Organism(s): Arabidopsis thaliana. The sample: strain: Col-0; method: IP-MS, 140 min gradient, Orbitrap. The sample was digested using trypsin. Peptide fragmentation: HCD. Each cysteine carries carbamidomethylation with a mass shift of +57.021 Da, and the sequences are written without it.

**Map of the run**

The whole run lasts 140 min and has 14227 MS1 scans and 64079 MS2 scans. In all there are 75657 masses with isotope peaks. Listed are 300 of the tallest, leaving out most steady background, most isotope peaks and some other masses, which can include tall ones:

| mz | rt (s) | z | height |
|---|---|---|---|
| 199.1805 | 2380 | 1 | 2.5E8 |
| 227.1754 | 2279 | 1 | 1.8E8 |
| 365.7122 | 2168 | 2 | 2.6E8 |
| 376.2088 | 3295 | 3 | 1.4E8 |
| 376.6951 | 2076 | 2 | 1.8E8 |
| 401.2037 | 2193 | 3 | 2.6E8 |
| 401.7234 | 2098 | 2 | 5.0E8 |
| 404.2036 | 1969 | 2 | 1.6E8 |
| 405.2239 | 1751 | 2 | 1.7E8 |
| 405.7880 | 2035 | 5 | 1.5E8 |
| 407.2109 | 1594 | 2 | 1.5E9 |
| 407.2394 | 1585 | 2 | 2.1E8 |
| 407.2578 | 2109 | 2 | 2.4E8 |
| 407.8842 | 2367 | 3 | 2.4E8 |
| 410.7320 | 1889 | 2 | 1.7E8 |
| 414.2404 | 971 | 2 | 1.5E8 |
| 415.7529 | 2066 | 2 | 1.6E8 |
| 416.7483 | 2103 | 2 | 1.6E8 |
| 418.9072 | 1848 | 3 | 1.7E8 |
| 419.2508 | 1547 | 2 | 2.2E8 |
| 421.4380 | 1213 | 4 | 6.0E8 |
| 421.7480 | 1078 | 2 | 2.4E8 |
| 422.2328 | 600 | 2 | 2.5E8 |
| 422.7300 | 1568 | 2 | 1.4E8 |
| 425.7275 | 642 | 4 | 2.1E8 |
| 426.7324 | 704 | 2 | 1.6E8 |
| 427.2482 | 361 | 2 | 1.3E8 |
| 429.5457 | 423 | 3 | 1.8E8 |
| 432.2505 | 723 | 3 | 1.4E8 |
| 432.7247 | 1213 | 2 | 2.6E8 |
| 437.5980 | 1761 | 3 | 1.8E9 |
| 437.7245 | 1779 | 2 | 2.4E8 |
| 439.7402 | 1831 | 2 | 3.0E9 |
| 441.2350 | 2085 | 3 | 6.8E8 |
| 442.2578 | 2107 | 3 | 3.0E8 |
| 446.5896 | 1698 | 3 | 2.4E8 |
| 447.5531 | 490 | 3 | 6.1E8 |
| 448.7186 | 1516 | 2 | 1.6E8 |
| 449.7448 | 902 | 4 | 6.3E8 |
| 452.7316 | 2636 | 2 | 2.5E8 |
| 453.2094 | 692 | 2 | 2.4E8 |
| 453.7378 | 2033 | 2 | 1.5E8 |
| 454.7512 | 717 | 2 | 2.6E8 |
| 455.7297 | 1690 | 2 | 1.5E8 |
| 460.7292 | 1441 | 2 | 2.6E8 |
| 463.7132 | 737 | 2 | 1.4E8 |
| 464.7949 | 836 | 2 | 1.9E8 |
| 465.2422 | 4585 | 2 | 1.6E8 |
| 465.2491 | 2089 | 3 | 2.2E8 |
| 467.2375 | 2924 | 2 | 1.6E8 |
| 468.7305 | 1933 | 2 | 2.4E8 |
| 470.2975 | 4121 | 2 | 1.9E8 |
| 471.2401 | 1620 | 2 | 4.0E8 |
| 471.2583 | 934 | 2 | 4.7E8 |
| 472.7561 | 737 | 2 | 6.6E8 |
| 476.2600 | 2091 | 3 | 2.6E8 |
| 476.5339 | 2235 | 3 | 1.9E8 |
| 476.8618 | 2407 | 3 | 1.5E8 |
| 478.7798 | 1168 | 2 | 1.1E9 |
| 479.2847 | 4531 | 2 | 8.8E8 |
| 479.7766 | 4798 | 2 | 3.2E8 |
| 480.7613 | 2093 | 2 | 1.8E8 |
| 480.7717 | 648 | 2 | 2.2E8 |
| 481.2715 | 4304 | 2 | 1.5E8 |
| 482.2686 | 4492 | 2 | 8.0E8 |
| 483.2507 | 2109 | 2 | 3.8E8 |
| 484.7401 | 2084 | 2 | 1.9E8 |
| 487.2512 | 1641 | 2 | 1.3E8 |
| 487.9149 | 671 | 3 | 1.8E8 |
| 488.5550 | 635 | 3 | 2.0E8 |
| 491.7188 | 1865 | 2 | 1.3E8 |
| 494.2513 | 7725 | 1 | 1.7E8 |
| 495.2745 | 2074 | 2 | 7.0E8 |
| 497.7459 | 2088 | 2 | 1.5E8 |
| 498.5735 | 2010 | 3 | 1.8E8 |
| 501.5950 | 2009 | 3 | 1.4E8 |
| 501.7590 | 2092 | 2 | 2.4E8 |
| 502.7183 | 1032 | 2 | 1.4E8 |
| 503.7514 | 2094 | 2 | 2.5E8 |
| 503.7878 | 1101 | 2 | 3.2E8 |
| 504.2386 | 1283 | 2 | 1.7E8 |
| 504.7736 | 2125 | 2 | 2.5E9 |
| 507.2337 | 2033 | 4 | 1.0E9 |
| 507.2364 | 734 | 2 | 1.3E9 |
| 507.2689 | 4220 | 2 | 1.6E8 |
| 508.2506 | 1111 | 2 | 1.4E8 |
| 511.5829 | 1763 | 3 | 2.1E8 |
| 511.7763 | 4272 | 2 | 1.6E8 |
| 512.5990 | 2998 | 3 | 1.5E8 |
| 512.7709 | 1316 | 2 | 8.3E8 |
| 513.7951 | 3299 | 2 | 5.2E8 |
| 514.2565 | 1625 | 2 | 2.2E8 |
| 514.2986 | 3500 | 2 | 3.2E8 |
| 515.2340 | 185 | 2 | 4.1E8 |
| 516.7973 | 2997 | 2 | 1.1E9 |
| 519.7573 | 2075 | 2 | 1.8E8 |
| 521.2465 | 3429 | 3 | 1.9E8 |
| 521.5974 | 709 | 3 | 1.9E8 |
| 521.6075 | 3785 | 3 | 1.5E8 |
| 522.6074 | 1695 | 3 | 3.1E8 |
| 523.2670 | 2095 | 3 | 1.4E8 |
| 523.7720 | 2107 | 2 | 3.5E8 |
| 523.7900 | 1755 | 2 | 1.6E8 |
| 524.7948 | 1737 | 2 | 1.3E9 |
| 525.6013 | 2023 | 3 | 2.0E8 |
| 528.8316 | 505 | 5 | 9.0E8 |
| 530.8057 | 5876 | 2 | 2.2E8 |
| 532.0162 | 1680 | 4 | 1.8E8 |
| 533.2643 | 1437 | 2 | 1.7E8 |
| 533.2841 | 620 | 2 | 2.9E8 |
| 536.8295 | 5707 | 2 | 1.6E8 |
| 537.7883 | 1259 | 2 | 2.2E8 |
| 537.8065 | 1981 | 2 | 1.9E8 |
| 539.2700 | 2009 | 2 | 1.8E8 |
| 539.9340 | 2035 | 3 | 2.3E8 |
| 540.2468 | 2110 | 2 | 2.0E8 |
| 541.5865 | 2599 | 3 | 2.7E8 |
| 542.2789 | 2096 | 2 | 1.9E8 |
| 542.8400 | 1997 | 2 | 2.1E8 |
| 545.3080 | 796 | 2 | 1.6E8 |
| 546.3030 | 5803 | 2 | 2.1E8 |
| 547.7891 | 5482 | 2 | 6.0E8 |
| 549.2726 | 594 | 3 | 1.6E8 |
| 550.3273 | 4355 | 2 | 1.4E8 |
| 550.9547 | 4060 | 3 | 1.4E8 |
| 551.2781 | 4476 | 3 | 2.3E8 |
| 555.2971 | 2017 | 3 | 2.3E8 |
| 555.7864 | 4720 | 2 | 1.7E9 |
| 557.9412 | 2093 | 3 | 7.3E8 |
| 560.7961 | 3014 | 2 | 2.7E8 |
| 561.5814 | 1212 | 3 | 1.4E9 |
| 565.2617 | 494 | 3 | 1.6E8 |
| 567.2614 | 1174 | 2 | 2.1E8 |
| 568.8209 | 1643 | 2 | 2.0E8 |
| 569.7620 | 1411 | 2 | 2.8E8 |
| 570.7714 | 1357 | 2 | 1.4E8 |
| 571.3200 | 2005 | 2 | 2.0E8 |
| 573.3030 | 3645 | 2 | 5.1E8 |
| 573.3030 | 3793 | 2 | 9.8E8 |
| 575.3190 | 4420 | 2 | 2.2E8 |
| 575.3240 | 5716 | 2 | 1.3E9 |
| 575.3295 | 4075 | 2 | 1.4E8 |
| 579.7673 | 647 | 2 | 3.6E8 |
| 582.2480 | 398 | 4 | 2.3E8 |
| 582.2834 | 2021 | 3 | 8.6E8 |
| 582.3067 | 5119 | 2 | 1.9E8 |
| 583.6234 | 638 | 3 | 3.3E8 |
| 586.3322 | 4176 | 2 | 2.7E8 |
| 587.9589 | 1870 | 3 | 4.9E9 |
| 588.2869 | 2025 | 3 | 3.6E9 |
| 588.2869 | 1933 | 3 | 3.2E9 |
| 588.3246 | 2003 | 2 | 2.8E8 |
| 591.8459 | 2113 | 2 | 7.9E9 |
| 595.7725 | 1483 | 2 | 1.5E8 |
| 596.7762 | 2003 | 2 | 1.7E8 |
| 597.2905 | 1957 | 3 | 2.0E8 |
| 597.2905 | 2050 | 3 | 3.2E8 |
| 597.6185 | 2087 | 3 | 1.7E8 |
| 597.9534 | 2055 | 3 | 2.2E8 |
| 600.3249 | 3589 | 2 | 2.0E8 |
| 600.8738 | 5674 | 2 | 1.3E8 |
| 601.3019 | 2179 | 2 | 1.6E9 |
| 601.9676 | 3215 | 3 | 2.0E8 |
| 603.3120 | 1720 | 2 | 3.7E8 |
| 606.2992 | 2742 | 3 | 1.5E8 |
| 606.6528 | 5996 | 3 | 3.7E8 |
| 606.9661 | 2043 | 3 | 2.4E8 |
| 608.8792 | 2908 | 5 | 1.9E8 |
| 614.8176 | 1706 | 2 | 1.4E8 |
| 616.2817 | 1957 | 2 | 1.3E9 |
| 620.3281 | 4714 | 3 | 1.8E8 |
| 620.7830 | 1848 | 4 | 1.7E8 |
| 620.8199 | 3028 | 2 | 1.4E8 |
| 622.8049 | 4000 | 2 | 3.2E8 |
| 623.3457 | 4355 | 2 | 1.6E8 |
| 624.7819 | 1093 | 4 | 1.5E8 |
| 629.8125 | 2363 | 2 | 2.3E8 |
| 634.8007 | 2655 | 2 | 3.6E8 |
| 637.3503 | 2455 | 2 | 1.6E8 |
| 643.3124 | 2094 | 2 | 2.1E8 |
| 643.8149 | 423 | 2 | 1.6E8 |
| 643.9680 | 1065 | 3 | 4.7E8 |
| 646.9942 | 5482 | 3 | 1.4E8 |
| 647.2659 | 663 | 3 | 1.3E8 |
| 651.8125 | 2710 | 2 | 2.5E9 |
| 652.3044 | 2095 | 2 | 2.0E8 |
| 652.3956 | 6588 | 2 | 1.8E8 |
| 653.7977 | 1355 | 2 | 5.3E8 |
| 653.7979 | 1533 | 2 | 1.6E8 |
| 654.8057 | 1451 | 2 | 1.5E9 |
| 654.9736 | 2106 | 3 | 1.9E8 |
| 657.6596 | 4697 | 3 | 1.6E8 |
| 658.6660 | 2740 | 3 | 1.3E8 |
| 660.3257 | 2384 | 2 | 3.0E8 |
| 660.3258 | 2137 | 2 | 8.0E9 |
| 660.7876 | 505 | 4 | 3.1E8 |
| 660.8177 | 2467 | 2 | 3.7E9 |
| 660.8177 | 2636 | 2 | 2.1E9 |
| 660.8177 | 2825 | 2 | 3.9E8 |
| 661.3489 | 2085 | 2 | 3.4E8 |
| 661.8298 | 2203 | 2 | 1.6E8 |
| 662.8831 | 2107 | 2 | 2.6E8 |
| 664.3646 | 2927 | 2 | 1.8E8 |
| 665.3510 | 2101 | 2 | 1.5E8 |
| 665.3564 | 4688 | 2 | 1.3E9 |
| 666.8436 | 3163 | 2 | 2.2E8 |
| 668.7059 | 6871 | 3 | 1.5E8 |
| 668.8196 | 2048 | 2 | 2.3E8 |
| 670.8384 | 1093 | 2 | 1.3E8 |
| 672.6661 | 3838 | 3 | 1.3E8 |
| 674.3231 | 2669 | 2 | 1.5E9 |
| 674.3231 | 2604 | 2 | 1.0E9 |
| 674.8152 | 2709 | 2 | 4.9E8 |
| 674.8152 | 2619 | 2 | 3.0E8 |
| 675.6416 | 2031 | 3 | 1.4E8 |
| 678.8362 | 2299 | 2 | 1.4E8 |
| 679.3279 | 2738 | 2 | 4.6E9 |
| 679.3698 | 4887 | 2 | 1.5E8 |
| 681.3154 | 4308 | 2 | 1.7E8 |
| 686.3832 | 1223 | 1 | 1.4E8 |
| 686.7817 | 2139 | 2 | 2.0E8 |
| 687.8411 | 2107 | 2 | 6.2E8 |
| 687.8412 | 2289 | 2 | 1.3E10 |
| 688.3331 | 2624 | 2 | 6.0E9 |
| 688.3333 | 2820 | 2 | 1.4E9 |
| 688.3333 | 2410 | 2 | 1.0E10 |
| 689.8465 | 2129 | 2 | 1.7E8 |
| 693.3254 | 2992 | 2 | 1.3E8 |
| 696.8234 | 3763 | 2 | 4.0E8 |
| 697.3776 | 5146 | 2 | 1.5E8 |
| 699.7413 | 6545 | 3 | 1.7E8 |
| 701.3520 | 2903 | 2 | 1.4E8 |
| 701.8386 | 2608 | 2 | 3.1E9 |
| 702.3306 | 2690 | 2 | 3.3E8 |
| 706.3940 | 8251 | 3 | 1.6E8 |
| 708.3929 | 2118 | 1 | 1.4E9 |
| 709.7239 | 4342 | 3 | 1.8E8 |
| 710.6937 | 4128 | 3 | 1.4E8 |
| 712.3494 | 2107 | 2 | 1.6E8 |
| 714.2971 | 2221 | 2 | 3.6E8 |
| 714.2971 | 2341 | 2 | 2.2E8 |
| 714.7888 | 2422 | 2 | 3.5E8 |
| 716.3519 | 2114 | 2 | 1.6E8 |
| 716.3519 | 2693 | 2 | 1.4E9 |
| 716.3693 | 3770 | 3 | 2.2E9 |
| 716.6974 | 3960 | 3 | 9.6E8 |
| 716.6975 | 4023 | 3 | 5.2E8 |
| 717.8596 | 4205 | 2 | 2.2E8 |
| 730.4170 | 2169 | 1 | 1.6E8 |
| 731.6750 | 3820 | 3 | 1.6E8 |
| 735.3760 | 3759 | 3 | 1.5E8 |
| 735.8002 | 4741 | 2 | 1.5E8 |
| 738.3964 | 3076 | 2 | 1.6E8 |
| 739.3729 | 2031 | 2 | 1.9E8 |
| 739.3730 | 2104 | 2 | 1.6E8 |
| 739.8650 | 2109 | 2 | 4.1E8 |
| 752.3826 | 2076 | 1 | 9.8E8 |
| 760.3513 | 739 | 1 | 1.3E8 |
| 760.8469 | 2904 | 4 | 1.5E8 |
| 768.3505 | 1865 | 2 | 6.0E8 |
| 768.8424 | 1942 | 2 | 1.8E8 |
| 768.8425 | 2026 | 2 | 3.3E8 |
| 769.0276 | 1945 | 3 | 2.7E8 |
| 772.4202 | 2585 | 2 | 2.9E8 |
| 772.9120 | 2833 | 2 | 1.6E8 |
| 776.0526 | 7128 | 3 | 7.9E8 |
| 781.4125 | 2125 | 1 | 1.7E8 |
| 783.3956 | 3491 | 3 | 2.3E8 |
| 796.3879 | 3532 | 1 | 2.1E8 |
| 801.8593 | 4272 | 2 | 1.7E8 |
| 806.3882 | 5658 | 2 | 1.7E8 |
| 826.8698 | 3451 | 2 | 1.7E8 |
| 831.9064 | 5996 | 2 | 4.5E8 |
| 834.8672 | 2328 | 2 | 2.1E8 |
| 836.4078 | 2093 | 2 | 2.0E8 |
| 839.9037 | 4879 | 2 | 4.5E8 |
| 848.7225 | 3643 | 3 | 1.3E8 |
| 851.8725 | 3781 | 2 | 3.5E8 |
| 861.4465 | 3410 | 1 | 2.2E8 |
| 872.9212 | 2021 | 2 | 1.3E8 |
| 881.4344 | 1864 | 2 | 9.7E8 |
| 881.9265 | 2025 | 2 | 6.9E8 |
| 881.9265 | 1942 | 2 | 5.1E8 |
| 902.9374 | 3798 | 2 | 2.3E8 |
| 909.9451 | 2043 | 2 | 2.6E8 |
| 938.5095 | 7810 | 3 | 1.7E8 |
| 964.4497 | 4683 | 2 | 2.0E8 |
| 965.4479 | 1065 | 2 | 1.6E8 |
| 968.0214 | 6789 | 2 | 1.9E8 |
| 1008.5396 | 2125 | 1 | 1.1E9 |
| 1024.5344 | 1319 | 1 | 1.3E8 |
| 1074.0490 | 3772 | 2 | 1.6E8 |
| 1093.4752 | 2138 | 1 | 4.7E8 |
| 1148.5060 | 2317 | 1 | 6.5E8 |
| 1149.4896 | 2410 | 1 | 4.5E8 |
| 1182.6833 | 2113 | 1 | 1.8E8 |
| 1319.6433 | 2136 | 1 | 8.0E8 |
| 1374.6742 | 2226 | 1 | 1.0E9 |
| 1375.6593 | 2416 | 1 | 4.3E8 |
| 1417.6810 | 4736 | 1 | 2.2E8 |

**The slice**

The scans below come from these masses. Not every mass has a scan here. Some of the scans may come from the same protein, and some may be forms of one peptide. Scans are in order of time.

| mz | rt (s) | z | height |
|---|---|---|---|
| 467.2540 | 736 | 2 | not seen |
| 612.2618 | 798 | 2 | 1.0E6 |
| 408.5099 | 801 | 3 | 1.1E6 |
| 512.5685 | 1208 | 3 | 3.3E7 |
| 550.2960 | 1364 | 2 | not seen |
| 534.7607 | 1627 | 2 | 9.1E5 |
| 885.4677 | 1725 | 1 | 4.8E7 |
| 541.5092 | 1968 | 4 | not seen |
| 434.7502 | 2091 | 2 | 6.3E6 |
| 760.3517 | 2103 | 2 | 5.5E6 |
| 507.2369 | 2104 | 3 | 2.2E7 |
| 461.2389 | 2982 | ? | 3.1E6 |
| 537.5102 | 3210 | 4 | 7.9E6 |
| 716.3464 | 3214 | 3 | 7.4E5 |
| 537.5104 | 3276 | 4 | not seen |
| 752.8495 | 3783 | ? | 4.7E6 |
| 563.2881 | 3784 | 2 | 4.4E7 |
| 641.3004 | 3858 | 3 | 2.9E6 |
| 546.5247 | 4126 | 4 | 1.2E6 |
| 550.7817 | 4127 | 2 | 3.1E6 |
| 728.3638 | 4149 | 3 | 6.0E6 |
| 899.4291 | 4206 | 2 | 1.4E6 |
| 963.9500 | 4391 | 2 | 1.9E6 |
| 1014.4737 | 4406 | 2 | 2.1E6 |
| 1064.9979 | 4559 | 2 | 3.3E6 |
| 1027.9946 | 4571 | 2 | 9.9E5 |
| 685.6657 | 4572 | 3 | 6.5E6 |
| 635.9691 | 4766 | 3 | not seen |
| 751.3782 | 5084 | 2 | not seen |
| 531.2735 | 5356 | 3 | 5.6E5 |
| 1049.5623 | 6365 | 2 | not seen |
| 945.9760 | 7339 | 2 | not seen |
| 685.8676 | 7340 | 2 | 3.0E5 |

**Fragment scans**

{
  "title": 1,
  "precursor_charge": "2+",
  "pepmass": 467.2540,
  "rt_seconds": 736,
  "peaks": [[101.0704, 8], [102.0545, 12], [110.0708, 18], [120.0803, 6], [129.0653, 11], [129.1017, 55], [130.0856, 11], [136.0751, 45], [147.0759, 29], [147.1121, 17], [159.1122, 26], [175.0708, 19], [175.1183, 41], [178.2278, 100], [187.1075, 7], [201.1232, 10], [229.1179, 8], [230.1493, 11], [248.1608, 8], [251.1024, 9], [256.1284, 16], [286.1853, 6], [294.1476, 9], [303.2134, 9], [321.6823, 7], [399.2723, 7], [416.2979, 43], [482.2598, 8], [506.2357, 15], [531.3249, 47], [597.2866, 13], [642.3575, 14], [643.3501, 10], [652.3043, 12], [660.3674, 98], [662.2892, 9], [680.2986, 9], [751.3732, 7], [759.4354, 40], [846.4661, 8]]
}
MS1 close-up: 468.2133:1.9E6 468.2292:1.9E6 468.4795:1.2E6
Assigned peaks:
E immonium 102.0545
a2 147.0759
int SV-CO 159.1122
b2 175.0708
y1 175.1183
int SV 187.1075
int VE-CO 201.1232
int VE 229.1179
b3-H2O 256.1284
y2-NH3 286.1853
y2 303.2134
y5-H2O(2+) 321.6823
y3-NH3 399.2723
y3 416.2979
y4 531.3249
y5-H2O 642.3575
y5 660.3674
y6 759.4354
y7 846.4661
First choice: SSVEDLKR (almost certain, 99%)

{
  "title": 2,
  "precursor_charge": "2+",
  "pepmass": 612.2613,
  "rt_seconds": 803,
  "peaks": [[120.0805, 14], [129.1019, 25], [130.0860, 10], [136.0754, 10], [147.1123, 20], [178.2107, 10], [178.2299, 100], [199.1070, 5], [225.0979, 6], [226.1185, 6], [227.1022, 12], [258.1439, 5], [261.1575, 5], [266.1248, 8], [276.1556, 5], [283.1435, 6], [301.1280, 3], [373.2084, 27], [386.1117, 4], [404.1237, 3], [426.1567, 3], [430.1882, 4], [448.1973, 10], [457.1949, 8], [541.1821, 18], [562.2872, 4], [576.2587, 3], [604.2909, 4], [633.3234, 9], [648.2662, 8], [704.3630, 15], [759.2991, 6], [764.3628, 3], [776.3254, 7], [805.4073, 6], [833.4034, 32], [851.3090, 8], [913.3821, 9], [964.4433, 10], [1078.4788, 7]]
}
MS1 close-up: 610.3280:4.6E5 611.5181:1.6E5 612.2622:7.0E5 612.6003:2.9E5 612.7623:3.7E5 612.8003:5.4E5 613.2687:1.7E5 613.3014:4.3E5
Assigned peaks:
F immonium 120.0805
y1-H2O 129.1019
y1-NH3 130.0860
Y immonium 136.0754
y1 147.1123
y2-H2O 258.1439
y2 276.1556
a2 283.1435
y3 373.2084
int QCD 404.1237
b6(2+) 426.1567
b3-H2O 430.1882
b3 448.1973
y7(2+) 457.1949
int HQCD 541.1821
b4 576.2587
y5 648.2662
y6-NH3 759.2991
y6 776.3254
b6 851.3090
y7 913.3821
First choice: FYHQCDPEK (almost certain, 99%)

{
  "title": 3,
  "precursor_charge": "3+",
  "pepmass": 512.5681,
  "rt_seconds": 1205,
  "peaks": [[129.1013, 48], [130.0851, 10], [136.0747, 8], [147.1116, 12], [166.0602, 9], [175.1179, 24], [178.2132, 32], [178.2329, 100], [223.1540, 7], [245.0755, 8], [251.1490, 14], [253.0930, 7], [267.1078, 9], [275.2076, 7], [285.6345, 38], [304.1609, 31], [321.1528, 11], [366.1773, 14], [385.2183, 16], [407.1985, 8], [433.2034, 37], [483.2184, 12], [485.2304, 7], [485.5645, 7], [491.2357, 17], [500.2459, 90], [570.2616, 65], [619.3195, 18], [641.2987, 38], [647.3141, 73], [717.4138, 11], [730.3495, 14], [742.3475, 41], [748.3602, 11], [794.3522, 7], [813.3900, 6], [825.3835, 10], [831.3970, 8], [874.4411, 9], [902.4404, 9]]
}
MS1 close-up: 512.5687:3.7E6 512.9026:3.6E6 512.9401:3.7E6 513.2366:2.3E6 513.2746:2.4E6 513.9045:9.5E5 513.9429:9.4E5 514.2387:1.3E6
Assigned peaks:
y1 175.1179
int HE 267.1078
y4(2+) 285.6345
y2 304.1609
y5(2+) 321.1528
b3 385.2183
y3 433.2034
b4-NH3 483.2184
precursor-CH4SO(3+) 491.2357
b4 500.2459
y4 570.2616
a5 619.3195
y5 641.2987
b5 647.3141
b6-CH4SO 730.3495
y6 742.3475
b6 794.3522
y7-CH4SO 825.3835
b7-CH4SO 831.3970
b8-CH4SO 902.4404
First choice: RIDDFM(ox)TAHEER (almost certain, 99%)

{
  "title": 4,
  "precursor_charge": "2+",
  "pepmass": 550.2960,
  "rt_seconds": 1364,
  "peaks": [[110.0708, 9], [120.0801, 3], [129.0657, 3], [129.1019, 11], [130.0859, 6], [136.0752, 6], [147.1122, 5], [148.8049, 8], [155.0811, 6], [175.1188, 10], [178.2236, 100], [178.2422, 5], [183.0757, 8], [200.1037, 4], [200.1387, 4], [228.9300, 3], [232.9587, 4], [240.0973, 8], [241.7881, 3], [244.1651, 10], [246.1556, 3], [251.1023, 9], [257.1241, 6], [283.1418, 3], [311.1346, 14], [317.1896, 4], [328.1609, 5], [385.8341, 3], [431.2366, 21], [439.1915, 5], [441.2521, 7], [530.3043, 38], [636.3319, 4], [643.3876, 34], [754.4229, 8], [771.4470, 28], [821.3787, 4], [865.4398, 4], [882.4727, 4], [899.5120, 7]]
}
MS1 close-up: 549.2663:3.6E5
Assigned peaks:
y1 175.1188
b2-H2O 183.0757
int AQ 200.1037
y2 246.1556
int QQ 257.1241
b3-H2O 311.1346
y3 317.1896
int AQQ 328.1609
y4 431.2366
b4-H2O 439.1915
y5 530.3043
y6 643.3876
y7-NH3 754.4229
y7 771.4470
y8-NH3 882.4727
y8 899.5120
First choice: EAQQIVNAAR (almost certain, 99%)

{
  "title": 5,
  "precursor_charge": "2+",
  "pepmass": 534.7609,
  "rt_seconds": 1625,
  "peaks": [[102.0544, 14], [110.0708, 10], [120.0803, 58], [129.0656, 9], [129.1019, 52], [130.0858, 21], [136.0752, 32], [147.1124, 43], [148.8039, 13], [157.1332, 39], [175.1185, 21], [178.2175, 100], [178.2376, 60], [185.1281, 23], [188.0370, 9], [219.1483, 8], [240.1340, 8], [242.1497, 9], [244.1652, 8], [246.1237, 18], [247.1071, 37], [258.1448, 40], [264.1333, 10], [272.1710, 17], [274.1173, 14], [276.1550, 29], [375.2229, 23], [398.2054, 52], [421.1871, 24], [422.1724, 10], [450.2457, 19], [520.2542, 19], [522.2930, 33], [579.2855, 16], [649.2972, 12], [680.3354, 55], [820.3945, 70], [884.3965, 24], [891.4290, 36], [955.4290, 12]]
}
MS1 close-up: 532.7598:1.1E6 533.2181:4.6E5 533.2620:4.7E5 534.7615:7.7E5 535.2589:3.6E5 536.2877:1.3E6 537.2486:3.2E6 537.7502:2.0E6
Assigned peaks:
E immonium 102.0544
F immonium 120.0803
a2 157.1332
y1 175.1185
b2 185.1281
b3 242.1497
y3 450.2457
y4 579.2855
y5 680.3354
y7-CH4SO 820.3945
y7 884.3965
y8-CH4SO 891.4290
y8 955.4290
First choice: LAGM(ox)TEFQR (almost certain, 99%)

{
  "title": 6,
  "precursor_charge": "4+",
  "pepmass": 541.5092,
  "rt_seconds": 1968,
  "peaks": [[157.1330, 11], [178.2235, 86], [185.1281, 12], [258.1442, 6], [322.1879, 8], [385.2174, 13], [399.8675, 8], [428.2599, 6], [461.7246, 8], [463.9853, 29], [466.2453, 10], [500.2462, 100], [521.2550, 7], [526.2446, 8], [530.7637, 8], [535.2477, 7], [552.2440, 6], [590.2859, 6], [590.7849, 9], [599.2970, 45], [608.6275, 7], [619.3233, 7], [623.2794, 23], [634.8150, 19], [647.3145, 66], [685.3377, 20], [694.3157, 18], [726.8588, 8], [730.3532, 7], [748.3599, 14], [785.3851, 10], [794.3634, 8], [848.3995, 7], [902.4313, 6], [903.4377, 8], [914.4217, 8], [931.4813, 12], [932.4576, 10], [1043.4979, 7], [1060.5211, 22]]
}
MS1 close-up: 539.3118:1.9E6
Relative to scan 3, this peptide measures about 627.33 Da heavier. Shared peaks include scan 3's b3, b4 and b5. Moved by the same mass, divided by the ion's charge: that scan's y2 to 931.4813 (y7 here), y3 to 1060.5211 (y8 here), y4(2+) to 599.2970 (y9(2+) here), y5(2+) to 634.8150 (y10(2+) here).
Assigned peaks:
y2-H2O 258.1442
b3 385.2174
y9(3+) 399.8675
y7(2+) 466.2453
b4 500.2462
y8(2+) 530.7637
b9(2+) 552.2440
y9-H2O(2+) 590.2859
y9-NH3(2+) 590.7849
y9(2+) 599.2970
a5 619.3233
y10(2+) 634.8150
b5 647.3145
y11(2+) 685.3377
b6-CH4SO 730.3532
b8-CH4SO 902.4313
y7 931.4813
y8-NH3 1043.4979
y8 1060.5211
First choice: RIDDFM(ox)TAHEERLEQEK (almost certain, 99%)

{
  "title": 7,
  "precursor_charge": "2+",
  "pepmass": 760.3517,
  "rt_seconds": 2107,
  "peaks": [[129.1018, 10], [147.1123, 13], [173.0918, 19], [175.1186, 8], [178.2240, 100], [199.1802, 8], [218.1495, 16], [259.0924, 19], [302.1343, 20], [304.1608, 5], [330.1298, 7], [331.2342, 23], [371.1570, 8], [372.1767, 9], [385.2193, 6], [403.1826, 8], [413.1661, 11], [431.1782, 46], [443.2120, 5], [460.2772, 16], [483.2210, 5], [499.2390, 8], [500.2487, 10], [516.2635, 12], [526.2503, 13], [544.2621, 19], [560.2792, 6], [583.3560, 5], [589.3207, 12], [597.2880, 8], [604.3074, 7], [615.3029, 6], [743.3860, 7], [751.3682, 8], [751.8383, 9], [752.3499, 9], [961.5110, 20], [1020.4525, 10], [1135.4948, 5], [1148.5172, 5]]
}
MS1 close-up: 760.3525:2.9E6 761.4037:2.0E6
Against scan 3, this peptide measures about 15.99 Da lighter. Shared peaks include scan 3's b3, b4, y1 and y2.
Assigned peaks:
y1 175.1186
y2 304.1608
b3 385.2193
b4-NH3 483.2210
b4 500.2487
b9(2+) 544.2621
precursor-NH3(2+) 751.8383
y8 1020.4525
y9 1135.4948
First choice: RIDDFMTAHEER (highly likely, 90%)

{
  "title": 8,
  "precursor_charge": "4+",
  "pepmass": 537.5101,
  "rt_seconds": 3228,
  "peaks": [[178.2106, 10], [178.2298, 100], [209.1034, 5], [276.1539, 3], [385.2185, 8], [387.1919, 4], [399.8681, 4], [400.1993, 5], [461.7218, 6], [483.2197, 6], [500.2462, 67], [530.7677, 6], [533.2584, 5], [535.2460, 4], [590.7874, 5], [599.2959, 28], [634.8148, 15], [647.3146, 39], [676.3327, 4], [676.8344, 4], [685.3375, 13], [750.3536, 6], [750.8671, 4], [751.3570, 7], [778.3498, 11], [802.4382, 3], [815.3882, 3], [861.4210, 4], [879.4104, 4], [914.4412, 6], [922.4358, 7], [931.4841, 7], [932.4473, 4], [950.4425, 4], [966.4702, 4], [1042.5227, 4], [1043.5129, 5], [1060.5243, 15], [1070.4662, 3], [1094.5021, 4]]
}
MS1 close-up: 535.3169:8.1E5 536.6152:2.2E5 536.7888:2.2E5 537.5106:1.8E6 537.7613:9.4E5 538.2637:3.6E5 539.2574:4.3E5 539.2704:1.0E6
Against scan 6, this peptide measures about 16.00 Da lighter. Recurring here: that scan's b5, y7, y8, y8(2+), y9(2+), y9(3+), y10(2+) and y11(2+).
Assigned peaks:
int AH 209.1034
y2 276.1539
b3 385.2185
y3-NH3 387.1919
y9(3+) 399.8681
y9(3+)+i 400.1993
b4-NH3 483.2197
b4 500.2462
y8(2+) 530.7677
y4 533.2584
b9-H2O(2+) 535.2460
y9-NH3(2+) 590.7874
y9(2+) 599.2959
y10(2+) 634.8148
b5 647.3146
y11-H2O(2+) 676.3327
y11-NH3(2+) 676.8344
y11(2+) 685.3375
y12(2+) 750.8671
b12(2+) 751.3570
b6 778.3498
y6 802.4382
y13-H2O(2+) 815.3882
b7 879.4104
y7 931.4841
b8 950.4425
y8-H2O 1042.5227
y8-NH3 1043.5129
y8 1060.5243
b9-NH3 1070.4662
First choice: RIDDFMTAHEERLEQEK (almost certain, 99%)

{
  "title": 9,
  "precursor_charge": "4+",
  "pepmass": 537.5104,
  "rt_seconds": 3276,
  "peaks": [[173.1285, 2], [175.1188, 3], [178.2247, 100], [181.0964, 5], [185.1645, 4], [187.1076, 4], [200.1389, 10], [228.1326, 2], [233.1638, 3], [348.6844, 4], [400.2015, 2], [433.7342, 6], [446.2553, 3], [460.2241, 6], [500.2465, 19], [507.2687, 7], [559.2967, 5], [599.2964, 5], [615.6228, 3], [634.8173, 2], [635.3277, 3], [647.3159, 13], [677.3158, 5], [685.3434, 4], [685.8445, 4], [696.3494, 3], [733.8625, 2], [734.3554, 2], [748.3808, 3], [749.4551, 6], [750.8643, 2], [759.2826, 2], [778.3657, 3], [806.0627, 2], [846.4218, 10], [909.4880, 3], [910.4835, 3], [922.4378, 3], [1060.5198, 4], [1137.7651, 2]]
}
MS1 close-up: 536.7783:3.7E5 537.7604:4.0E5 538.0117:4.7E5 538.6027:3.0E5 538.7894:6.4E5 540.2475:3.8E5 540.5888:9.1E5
The same precursor as scan 8. Shared peaks include that scan's b4, b5, b6, y8, y9(2+), y10(2+), y11(2+) and y12(2+).
Assigned peaks:
b4 500.2465
y9(2+) 599.2964
y10(2+) 634.8173
b5 647.3159
y11(2+) 685.3434
y11(2+)+i 685.8445
y12(2+) 750.8643
b6 778.3657
y8 1060.5198
First choice: RIDDFMTAHEERLEQEK (highly likely, 90%)

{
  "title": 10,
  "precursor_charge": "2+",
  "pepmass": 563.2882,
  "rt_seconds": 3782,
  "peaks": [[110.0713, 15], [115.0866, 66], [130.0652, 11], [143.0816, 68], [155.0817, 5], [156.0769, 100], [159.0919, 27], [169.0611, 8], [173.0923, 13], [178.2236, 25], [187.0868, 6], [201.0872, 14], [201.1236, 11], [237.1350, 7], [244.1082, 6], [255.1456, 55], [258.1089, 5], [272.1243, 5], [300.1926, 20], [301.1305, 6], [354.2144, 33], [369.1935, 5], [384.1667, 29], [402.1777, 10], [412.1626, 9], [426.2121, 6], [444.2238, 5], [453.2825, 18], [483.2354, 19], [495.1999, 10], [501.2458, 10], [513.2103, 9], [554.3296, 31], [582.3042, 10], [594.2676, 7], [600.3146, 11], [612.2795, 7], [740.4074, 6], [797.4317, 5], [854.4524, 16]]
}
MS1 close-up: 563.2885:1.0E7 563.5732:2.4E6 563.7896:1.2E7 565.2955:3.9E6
Assigned peaks:
H immonium 110.0713
a2 115.0866
b2 143.0816
y1 156.0769
W immonium 159.0919
int AE-CO 173.0923
int AE 201.0872
int TV 201.1236
y2-H2O 237.1350
int GW 244.1082
y2 255.1456
int AEG 258.1089
b3 272.1243
int TVV 300.1926
int GGW 301.1305
y3 354.2144
int GGWT 402.1777
int GWTV 444.2238
y4 453.2825
y5 554.3296
y6 740.4074
y7 797.4317
y8 854.4524
First choice: AAEGGWTVVVH (almost certain, 99%)

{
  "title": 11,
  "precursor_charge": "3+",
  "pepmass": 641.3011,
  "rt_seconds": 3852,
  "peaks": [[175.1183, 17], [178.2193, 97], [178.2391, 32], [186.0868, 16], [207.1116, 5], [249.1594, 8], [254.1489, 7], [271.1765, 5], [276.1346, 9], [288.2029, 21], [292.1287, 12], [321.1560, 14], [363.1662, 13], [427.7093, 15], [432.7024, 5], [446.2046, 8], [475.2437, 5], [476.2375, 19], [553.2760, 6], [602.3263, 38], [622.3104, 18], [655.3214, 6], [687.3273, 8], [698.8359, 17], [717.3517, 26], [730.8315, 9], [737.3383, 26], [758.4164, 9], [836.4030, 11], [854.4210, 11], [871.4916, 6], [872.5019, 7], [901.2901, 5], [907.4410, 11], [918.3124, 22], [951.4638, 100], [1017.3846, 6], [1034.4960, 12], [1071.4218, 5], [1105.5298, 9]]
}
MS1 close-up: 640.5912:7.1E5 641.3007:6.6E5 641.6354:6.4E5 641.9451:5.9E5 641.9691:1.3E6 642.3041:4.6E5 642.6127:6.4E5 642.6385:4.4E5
Assigned peaks:
y1 175.1183
b3 186.0868
y2-NH3 271.1765
int GFA 276.1346
y2 288.2029
int GAY 292.1287
int SGFA 363.1662
y8(2+) 427.7093
y9(2+) 476.2375
y6 602.3263
y14-CH4SO(2+) 698.8359
y7 717.3517
y14(2+) 730.8315
y8-H2O 836.4030
y9 951.4638
y10-CH4SO 1034.4960
First choice: GGAYLSGFAM(ox)PHDGAGEIR (almost certain, 99%)

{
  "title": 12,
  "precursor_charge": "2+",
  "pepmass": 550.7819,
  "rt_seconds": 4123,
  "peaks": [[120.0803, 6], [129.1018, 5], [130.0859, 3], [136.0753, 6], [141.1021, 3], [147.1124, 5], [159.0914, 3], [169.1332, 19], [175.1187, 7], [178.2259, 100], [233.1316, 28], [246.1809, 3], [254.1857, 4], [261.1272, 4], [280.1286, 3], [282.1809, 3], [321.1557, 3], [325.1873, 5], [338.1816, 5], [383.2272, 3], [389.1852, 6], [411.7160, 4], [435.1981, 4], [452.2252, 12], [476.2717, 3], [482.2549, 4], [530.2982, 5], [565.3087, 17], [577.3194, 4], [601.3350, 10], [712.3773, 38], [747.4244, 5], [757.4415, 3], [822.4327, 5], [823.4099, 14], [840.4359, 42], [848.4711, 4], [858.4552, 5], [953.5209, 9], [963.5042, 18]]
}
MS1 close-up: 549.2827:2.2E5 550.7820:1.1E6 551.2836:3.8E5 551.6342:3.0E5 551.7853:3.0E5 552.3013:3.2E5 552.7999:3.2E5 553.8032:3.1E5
Assigned peaks:
F immonium 120.0803
Y immonium 136.0753
y1 175.1187
a2 233.1316
b2 261.1272
y2-NH3 321.1557
b3-CH4SO 325.1873
y2 338.1816
b3 389.1852
y3-NH3 435.1981
y3 452.2252
y4 565.3087
y5 712.3773
y6-NH3 823.4099
y6 840.4359
y7 953.5209
First choice: M(ox)LQFINYR (almost certain, 99%)
Another precursor seems to contribute: GMVVTFAPTGLTTEVK (3+, m/z 550.96): y1 147.1124, y2 246.1809, y4 476.2717, y5 577.3194, y7 747.4244, y8 848.4711

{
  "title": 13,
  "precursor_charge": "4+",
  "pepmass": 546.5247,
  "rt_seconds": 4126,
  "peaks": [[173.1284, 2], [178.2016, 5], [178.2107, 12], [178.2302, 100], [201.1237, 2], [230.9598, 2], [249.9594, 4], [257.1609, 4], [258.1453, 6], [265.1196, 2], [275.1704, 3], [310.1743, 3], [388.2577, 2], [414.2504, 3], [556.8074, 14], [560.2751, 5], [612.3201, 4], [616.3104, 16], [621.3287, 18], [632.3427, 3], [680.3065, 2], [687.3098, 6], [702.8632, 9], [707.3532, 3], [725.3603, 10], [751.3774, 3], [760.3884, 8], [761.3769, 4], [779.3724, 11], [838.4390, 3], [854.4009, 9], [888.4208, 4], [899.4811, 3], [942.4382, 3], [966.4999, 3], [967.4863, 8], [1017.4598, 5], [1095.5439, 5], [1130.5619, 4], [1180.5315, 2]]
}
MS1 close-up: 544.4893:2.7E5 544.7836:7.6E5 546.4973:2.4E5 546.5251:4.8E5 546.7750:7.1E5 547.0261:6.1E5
Assigned peaks:
y2-H2O 257.1609
y2-NH3 258.1453
y2 275.1704
y3 388.2577
b3 414.2504
y10(2+) 556.8074
y11-H2O(2+) 612.3201
b5 616.3104
y11(2+) 621.3287
y12(2+) 702.8632
a6 751.3774
b6 779.3724
y8 899.4811
b7 942.4382
First choice: KWVSDYYEGRPGLDELQK (highly likely, 90%)

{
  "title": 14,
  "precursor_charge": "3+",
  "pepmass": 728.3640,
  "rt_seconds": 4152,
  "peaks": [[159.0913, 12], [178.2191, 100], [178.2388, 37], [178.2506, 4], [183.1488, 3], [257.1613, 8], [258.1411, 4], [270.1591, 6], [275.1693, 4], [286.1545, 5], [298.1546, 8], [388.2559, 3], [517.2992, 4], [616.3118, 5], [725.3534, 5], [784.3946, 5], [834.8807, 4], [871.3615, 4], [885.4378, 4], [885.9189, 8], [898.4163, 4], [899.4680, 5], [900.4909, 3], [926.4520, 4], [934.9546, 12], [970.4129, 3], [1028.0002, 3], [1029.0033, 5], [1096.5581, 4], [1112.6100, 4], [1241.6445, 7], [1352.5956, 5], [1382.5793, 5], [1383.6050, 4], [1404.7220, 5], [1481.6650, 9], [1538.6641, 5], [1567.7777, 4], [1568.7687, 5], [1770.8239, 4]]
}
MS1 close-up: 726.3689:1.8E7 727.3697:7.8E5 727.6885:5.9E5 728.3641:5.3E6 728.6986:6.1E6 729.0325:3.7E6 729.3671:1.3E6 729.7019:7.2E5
The same neutral mass as scan 13, in a different charge state and at about the same time. Recurring here: that scan's b5, y2, y3 and y8.
Assigned peaks:
W immonium 159.0913
y2-H2O 257.1613
y2-NH3 258.1411
y2 275.1693
b2-NH3 298.1546
y3 388.2559
y4 517.2992
b5 616.3118
y13(2+) 784.3946
y15(2+) 885.4378
b15(2+) 898.4163
y8 899.4680
y16-NH3(2+) 926.4520
y16(2+) 934.9546
y17(2+) 1028.0002
y10 1112.6100
y11 1241.6445
y12 1404.7220
y13 1567.7777
y13+i 1568.7687
First choice: KWVSDYYEGRPGLDELQK (almost certain, 99%)

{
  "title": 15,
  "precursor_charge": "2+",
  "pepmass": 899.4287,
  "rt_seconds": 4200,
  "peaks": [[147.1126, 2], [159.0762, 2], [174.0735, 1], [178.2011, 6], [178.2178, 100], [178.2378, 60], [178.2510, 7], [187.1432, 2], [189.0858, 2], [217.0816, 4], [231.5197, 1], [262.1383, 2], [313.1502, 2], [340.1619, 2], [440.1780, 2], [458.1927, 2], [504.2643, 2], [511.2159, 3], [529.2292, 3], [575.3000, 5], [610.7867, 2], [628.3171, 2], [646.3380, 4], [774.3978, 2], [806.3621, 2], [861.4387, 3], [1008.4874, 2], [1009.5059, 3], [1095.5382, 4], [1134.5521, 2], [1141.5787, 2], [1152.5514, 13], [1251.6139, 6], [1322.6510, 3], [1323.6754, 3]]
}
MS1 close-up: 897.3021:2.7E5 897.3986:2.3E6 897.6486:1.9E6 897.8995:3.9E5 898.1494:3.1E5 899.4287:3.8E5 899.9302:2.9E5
Assigned peaks:
y1 147.1126
a2 189.0858
b2 217.0816
y2 262.1383
b5-H2O 458.1927
y4 504.2643
b6-H2O 529.2292
y5 575.3000
y6 646.3380
y7 774.3978
y8 861.4387
y9 1008.4874
y10 1095.5382
y11-H2O 1134.5521
y11 1152.5514
y12 1251.6139
y13 1322.6510
First choice: SETGTAVGSFSQAALEDK (almost certain, 99%)

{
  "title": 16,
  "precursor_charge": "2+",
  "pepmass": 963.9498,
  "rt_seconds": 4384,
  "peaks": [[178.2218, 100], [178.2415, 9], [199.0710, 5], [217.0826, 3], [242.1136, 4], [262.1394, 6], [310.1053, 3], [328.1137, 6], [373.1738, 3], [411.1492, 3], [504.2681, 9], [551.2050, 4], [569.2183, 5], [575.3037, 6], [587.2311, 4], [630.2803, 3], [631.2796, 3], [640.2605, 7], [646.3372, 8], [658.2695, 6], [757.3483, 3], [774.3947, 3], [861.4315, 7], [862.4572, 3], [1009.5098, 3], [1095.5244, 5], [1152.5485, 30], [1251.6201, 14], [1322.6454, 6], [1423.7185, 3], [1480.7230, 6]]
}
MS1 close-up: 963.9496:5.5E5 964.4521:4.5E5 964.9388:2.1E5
Against scan 15, the neutral mass is about 129.04 Da heavier. Recurring here: scan 15's y5, y6, y7, y8, y10, y11, y12 and y13.
Assigned peaks:
b2-H2O 199.0710
b2 217.0826
y2 262.1394
b3-H2O 328.1137
y3-H2O 373.1738
y4 504.2681
y5 575.3037
b6-H2O 587.2311
y6 646.3372
b7-H2O 658.2695
b8-H2O 757.3483
y7 774.3947
y8 861.4315
y10 1095.5244
y11 1152.5485
y12 1251.6201
y13 1322.6454
y14 1423.7185
y15 1480.7230
First choice: ESETGTAVGSFSQAALEDK (almost certain, 99%)

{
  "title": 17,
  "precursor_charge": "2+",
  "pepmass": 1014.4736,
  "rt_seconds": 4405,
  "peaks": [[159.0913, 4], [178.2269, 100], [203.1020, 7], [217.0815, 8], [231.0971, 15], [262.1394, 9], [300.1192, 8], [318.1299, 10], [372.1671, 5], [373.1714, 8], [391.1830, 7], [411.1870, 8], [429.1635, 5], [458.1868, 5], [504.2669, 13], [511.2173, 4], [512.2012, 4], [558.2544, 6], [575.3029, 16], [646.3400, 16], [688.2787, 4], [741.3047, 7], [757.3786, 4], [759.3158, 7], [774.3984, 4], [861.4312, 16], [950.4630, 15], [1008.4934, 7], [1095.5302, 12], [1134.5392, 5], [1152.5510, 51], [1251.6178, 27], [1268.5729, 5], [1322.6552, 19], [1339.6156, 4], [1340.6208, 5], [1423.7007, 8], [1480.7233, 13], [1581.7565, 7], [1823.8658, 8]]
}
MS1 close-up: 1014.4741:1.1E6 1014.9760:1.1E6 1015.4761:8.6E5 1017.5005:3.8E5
Relative to scan 16, the neutral mass is about 101.05 Da heavier. The peaks in common include that scan's y7, y8, y10, y11, y12, y13, y14 and y15. Shifted by that mass: that scan's b2 to 318.1299 (b3 here).
Assigned peaks:
a2 203.1020
int ES 217.0815
b2 231.0971
y2 262.1394
b3-H2O 300.1192
b3 318.1299
y3-H2O 373.1714
y3 391.1830
b4-H2O 429.1635
y4 504.2669
y5 575.3029
y6 646.3400
b7-H2O 688.2787
y7-NH3 757.3786
b8-H2O 759.3158
y7 774.3984
y8 861.4312
y9 1008.4934
y10 1095.5302
y11-H2O 1134.5392
y11 1152.5510
y12 1251.6178
y13 1322.6552
y14 1423.7007
y15 1480.7233
First choice: TESETGTAVGSFSQAALEDK (almost certain, 99%)

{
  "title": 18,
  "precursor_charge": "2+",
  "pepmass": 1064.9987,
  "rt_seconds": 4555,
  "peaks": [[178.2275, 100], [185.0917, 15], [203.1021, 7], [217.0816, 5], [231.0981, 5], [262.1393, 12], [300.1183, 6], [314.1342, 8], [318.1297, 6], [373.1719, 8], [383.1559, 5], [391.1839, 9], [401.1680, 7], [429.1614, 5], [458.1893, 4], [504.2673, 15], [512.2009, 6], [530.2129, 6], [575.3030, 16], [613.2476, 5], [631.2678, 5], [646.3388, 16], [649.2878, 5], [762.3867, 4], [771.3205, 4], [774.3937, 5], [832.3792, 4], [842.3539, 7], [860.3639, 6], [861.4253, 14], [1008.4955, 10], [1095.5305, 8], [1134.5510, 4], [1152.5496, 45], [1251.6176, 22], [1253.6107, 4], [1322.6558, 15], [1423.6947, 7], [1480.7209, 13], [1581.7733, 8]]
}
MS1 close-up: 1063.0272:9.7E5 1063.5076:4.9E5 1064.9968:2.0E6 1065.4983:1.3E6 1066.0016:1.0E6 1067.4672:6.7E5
Relative to scan 17, the neutral mass is about 101.05 Da heavier. Recurring here: that scan's y8, y9, y10, y11, y12, y13, y14 and y15.
Assigned peaks:
b2-H2O 185.0917
b2 203.1021
int ES 217.0816
int TE 231.0981
y2 262.1393
int TES-H2O 300.1183
b3-H2O 314.1342
int TES 318.1297
y3-H2O 373.1719
y3 391.1839
b4-H2O 401.1680
y4 504.2673
b5-H2O 530.2129
y5 575.3030
y6 646.3388
y7 774.3937
b9-H2O 860.3639
y8 861.4253
y9 1008.4955
y10 1095.5305
y11-H2O 1134.5510
y11 1152.5496
y12 1251.6176
y13 1322.6558
y14 1423.6947
y15 1480.7209
y16 1581.7733
First choice: TTESETGTAVGSFSQAALEDK (almost certain, 99%)

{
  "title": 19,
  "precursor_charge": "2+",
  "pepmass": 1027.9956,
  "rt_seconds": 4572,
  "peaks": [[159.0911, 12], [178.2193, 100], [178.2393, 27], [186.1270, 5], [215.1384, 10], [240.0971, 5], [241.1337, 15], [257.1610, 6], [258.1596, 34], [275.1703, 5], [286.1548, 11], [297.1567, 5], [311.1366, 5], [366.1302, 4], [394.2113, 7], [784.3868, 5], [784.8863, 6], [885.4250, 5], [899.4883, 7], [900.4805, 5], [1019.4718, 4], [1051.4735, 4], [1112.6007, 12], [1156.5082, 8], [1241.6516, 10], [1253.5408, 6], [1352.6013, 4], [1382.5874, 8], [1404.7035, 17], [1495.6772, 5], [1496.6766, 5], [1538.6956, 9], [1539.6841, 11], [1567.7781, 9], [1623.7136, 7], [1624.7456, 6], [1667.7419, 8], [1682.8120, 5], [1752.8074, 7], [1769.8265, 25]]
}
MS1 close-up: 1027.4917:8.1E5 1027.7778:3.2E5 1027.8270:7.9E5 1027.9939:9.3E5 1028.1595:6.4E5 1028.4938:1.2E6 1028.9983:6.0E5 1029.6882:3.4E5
Compared with scan 13, the neutral mass is about 128.09 Da lighter. Recurring here: that scan's y2 and y8. Moved by the same mass: scan 13's b3 to 286.1548 (b2 here).
Assigned peaks:
W immonium 159.0911
y2-H2O 257.1610
a2 258.1596
y2 275.1703
b2 286.1548
int SDY 366.1302
y13(2+) 784.3868
y13(2+)+i 784.8863
y15(2+) 885.4250
y8 899.4883
precursor-NH3(2+) 1019.4718
y10 1112.6007
b9 1156.5082
y11 1241.6516
b10 1253.5408
y12 1404.7035
b13 1538.6956
y13 1567.7781
b14 1667.7419
y14 1682.8120
y15-NH3 1752.8074
y15 1769.8265
First choice: WVSDYYEGRPGLDELQK (almost certain, 99%)

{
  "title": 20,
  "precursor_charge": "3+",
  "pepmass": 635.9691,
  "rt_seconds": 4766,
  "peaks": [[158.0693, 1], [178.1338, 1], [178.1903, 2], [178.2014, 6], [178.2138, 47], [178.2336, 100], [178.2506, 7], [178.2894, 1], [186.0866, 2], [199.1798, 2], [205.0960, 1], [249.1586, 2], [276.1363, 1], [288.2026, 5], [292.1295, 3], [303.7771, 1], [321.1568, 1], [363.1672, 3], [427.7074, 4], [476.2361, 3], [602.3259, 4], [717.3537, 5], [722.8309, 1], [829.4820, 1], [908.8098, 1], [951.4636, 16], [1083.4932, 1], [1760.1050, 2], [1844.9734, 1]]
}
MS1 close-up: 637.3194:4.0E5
Against scan 11, this peptide measures about 16.00 Da lighter. The peaks in common include that scan's b3, y2, y6, y7, y8(2+), y9 and y9(2+). Shifted by that mass, divided by the ion's charge: scan 11's y14(2+) to 722.8309.
Assigned peaks:
b3 186.0866
y2 288.2026
y8(2+) 427.7074
y9(2+) 476.2361
y6 602.3259
y7 717.3537
y14(2+) 722.8309
y9 951.4636
First choice: GGAYLSGFAMPHDGAGEIR (highly likely, 90%)

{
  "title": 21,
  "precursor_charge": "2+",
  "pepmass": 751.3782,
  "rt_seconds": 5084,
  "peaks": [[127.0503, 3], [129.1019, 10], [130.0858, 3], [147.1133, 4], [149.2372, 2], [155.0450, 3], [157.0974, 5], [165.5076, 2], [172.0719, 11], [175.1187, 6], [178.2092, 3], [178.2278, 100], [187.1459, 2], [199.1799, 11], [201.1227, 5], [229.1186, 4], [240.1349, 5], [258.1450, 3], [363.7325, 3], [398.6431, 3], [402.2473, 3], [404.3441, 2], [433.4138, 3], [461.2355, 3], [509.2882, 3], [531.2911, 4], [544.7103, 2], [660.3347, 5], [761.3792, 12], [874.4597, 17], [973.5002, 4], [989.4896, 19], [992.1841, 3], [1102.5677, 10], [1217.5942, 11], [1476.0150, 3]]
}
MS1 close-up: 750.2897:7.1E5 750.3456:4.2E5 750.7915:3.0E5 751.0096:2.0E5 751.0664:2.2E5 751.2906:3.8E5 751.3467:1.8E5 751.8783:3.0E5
Assigned peaks:
b2-NH3 155.0450
b2 172.0719
y1 175.1187
y3 402.2473
y4 531.2911
y5 660.3347
y6 761.3792
y7 874.4597
y8 989.4896
y9 1102.5677
y10 1217.5942
First choice: GNLDLDLTEENLR (almost certain, 99%)

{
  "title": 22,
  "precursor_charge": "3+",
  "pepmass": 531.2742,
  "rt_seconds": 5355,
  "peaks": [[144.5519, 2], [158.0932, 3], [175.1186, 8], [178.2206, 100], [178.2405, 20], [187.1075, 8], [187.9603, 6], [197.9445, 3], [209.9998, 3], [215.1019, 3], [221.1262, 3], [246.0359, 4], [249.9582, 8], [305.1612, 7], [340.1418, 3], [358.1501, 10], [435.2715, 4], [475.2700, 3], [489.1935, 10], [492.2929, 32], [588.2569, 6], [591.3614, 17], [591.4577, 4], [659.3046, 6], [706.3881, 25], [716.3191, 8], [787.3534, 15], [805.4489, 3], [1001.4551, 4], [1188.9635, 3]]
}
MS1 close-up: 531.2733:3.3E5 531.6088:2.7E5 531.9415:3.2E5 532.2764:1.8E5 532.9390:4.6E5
Assigned peaks:
y1-NH3 158.0932
y1 175.1186
int VD-CO 187.1075
int VD 215.1019
y2-NH3 305.1612
b3-H2O 340.1418
b3 358.1501
y3 435.2715
y4-NH3 475.2700
b4 489.1935
y4 492.2929
b5 588.2569
y5 591.3614
b6 659.3046
y6 706.3881
b7 716.3191
b8 787.3534
y7 805.4489
b10 1001.4551
First choice: GYHMVAGAVDVGLFR (almost certain, 99%)

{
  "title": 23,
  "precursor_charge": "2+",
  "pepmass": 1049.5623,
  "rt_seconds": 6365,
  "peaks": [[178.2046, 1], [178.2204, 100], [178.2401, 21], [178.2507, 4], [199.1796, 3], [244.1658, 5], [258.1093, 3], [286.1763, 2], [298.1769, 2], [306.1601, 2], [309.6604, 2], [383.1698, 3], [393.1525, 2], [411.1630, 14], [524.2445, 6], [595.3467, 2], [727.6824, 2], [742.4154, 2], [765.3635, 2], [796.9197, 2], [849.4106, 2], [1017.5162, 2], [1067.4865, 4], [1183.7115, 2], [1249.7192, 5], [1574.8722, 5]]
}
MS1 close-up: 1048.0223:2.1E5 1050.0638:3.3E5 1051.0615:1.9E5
Assigned peaks:
y2 244.1658
a4 383.1698
b4-H2O 393.1525
b4 411.1630
b5 524.2445
b8 849.4106
y12 1249.7192
y15 1574.8722
First choice: (ac)-GSSHIPLDPSLNPSPSLIPK (about even, 60%)

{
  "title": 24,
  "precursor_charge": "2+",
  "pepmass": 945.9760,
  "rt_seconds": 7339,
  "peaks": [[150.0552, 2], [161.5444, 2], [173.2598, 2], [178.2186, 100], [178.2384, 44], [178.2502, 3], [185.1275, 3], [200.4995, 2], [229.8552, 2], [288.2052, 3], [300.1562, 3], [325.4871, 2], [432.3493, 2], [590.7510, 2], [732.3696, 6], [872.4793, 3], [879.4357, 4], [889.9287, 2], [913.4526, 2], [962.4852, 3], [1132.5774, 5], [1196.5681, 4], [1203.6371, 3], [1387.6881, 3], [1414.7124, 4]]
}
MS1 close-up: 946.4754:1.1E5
Assigned peaks:
b2 185.1275
b3 300.1562
y6 732.3696
y7 879.4357
y10-CH4SO 1132.5774
y10 1196.5681
b13 1387.6881
y13-CH4SO 1414.7124
First choice: ALDLGPQGIM(ox)FPMIESR (highly likely, 90%)

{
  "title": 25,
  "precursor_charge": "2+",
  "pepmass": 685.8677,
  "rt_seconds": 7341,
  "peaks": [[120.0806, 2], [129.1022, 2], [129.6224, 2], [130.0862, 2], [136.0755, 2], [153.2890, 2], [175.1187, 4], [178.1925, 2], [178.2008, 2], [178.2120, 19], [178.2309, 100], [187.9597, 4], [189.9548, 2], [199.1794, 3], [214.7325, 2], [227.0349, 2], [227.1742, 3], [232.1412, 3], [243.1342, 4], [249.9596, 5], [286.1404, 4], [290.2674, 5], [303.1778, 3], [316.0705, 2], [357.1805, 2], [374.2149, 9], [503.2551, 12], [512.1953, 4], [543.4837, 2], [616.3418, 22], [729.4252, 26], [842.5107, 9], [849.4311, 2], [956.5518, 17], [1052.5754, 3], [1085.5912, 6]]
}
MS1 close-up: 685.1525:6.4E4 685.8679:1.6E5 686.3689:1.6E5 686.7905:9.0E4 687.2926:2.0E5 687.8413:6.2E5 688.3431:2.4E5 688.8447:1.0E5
Assigned peaks:
y1 175.1187
int LL-CO 199.1794
int LL 227.1742
y2 232.1412
int LE 243.1342
b3 286.1404
y3 303.1778
y4 374.2149
y5 503.2551
b5-NH3 512.1953
y6 616.3418
y7 729.4252
y8 842.5107
y9 956.5518
y10 1085.5912
First choice: GDLENLLLEAAGR (almost certain, 99%)

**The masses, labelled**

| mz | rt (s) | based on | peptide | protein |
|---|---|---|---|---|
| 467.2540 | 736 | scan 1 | SSVEDLKR | Emb|CAB41546.1| (Q9FKR4) |
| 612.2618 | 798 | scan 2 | FYHQCDPEK | AL7 |
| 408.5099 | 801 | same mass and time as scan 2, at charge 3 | FYHQCDPEK | AL7 |
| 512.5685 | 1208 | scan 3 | RIDDFM(ox)TAHEER | Emb|CAB41546.1| (Q9FKR4) |
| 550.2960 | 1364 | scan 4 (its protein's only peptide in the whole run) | EAQQIVNAAR | VHA-G2 (rests on one peptide) |
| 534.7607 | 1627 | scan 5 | LAGM(ox)TEFQR | VIP5 |
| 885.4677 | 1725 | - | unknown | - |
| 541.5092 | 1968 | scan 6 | RIDDFM(ox)TAHEERLEQEK | Emb|CAB41546.1| (Q9FKR4) |
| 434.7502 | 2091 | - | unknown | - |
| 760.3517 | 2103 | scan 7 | RIDDFMTAHEER | Emb|CAB41546.1| (Q9FKR4) |
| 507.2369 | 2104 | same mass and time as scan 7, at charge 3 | RIDDFMTAHEER | Emb|CAB41546.1| (Q9FKR4) |
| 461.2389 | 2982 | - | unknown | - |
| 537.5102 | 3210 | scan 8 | RIDDFMTAHEERLEQEK | Emb|CAB41546.1| (Q9FKR4) |
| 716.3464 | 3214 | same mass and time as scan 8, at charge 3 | RIDDFMTAHEERLEQEK | Emb|CAB41546.1| (Q9FKR4) |
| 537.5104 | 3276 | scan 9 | RIDDFMTAHEERLEQEK | Emb|CAB41546.1| (Q9FKR4) |
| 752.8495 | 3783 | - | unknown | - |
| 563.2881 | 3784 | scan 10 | AAEGGWTVVVH | Emb|CAB41546.1| (Q9FKR4) |
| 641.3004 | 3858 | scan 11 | GGAYLSGFAM(ox)PHDGAGEIR | hypothetical protein (A0A7G2EZJ7) |
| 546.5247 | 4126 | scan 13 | KWVSDYYEGRPGLDELQK | Emb|CAB41546.1| (Q9FKR4) |
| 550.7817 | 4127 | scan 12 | M(ox)LQFINYR | Small nuclear ribonucleoprotein-associated protein (A0A384KCA8) |
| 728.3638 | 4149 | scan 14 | KWVSDYYEGRPGLDELQK | Emb|CAB41546.1| (Q9FKR4) |
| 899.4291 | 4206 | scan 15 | SETGTAVGSFSQAALEDK | Emb|CAB41546.1| (Q9FKR4) |
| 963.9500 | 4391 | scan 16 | ESETGTAVGSFSQAALEDK | Emb|CAB41546.1| (Q9FKR4) |
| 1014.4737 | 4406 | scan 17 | TESETGTAVGSFSQAALEDK | Emb|CAB41546.1| (Q9FKR4) |
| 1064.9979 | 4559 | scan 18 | TTESETGTAVGSFSQAALEDK | Emb|CAB41546.1| (Q9FKR4) |
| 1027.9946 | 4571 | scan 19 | WVSDYYEGRPGLDELQK | Emb|CAB41546.1| (Q9FKR4) |
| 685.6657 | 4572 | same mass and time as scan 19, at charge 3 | WVSDYYEGRPGLDELQK | Emb|CAB41546.1| (Q9FKR4) |
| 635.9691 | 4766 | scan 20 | GGAYLSGFAMPHDGAGEIR | hypothetical protein (A0A7G2EZJ7) |
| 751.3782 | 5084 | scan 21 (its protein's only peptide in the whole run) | GNLDLDLTEENLR | MBB18.15 (rests on one peptide) |
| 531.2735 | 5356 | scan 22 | GYHMVAGAVDVGLFR | hypothetical protein (A0A7G2EZJ7) |
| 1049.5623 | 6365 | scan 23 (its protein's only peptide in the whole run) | (ac)-GSSHIPLDPSLNPSPSLIPK (uncertain) | SUVH9, if the peptide is right (rests on one peptide) |
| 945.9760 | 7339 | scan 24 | ALDLGPQGIM(ox)FPMIESR | hypothetical protein (A0A7G2EZJ7) |
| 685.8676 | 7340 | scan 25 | GDLENLLLEAAGR | VIP5 |

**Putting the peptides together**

- Scans 1, 3, 6, 7, 8, 9, 10, 13, 14, 15, 16, 17, 18 and 19: 10 peptides of Emb|CAB41546.1| (Q9FKR4). These scans cover residues 130-137, 182-216, 223-233 and 240-260 of its 342 residues.
- Scans 5 and 25: 2 peptides of Protein RTF1 homolog (VIP5, Q9C950). These scans cover residues 2-14 and 113-121 of its 643 residues.
- Scans 11, 20, 22 and 24: 3 peptides of hypothetical protein (AT9943_LOCUS15222, A0A7G2EZJ7). These scans cover residues 157-173, 285-303 and 306-320 of its 358 residues.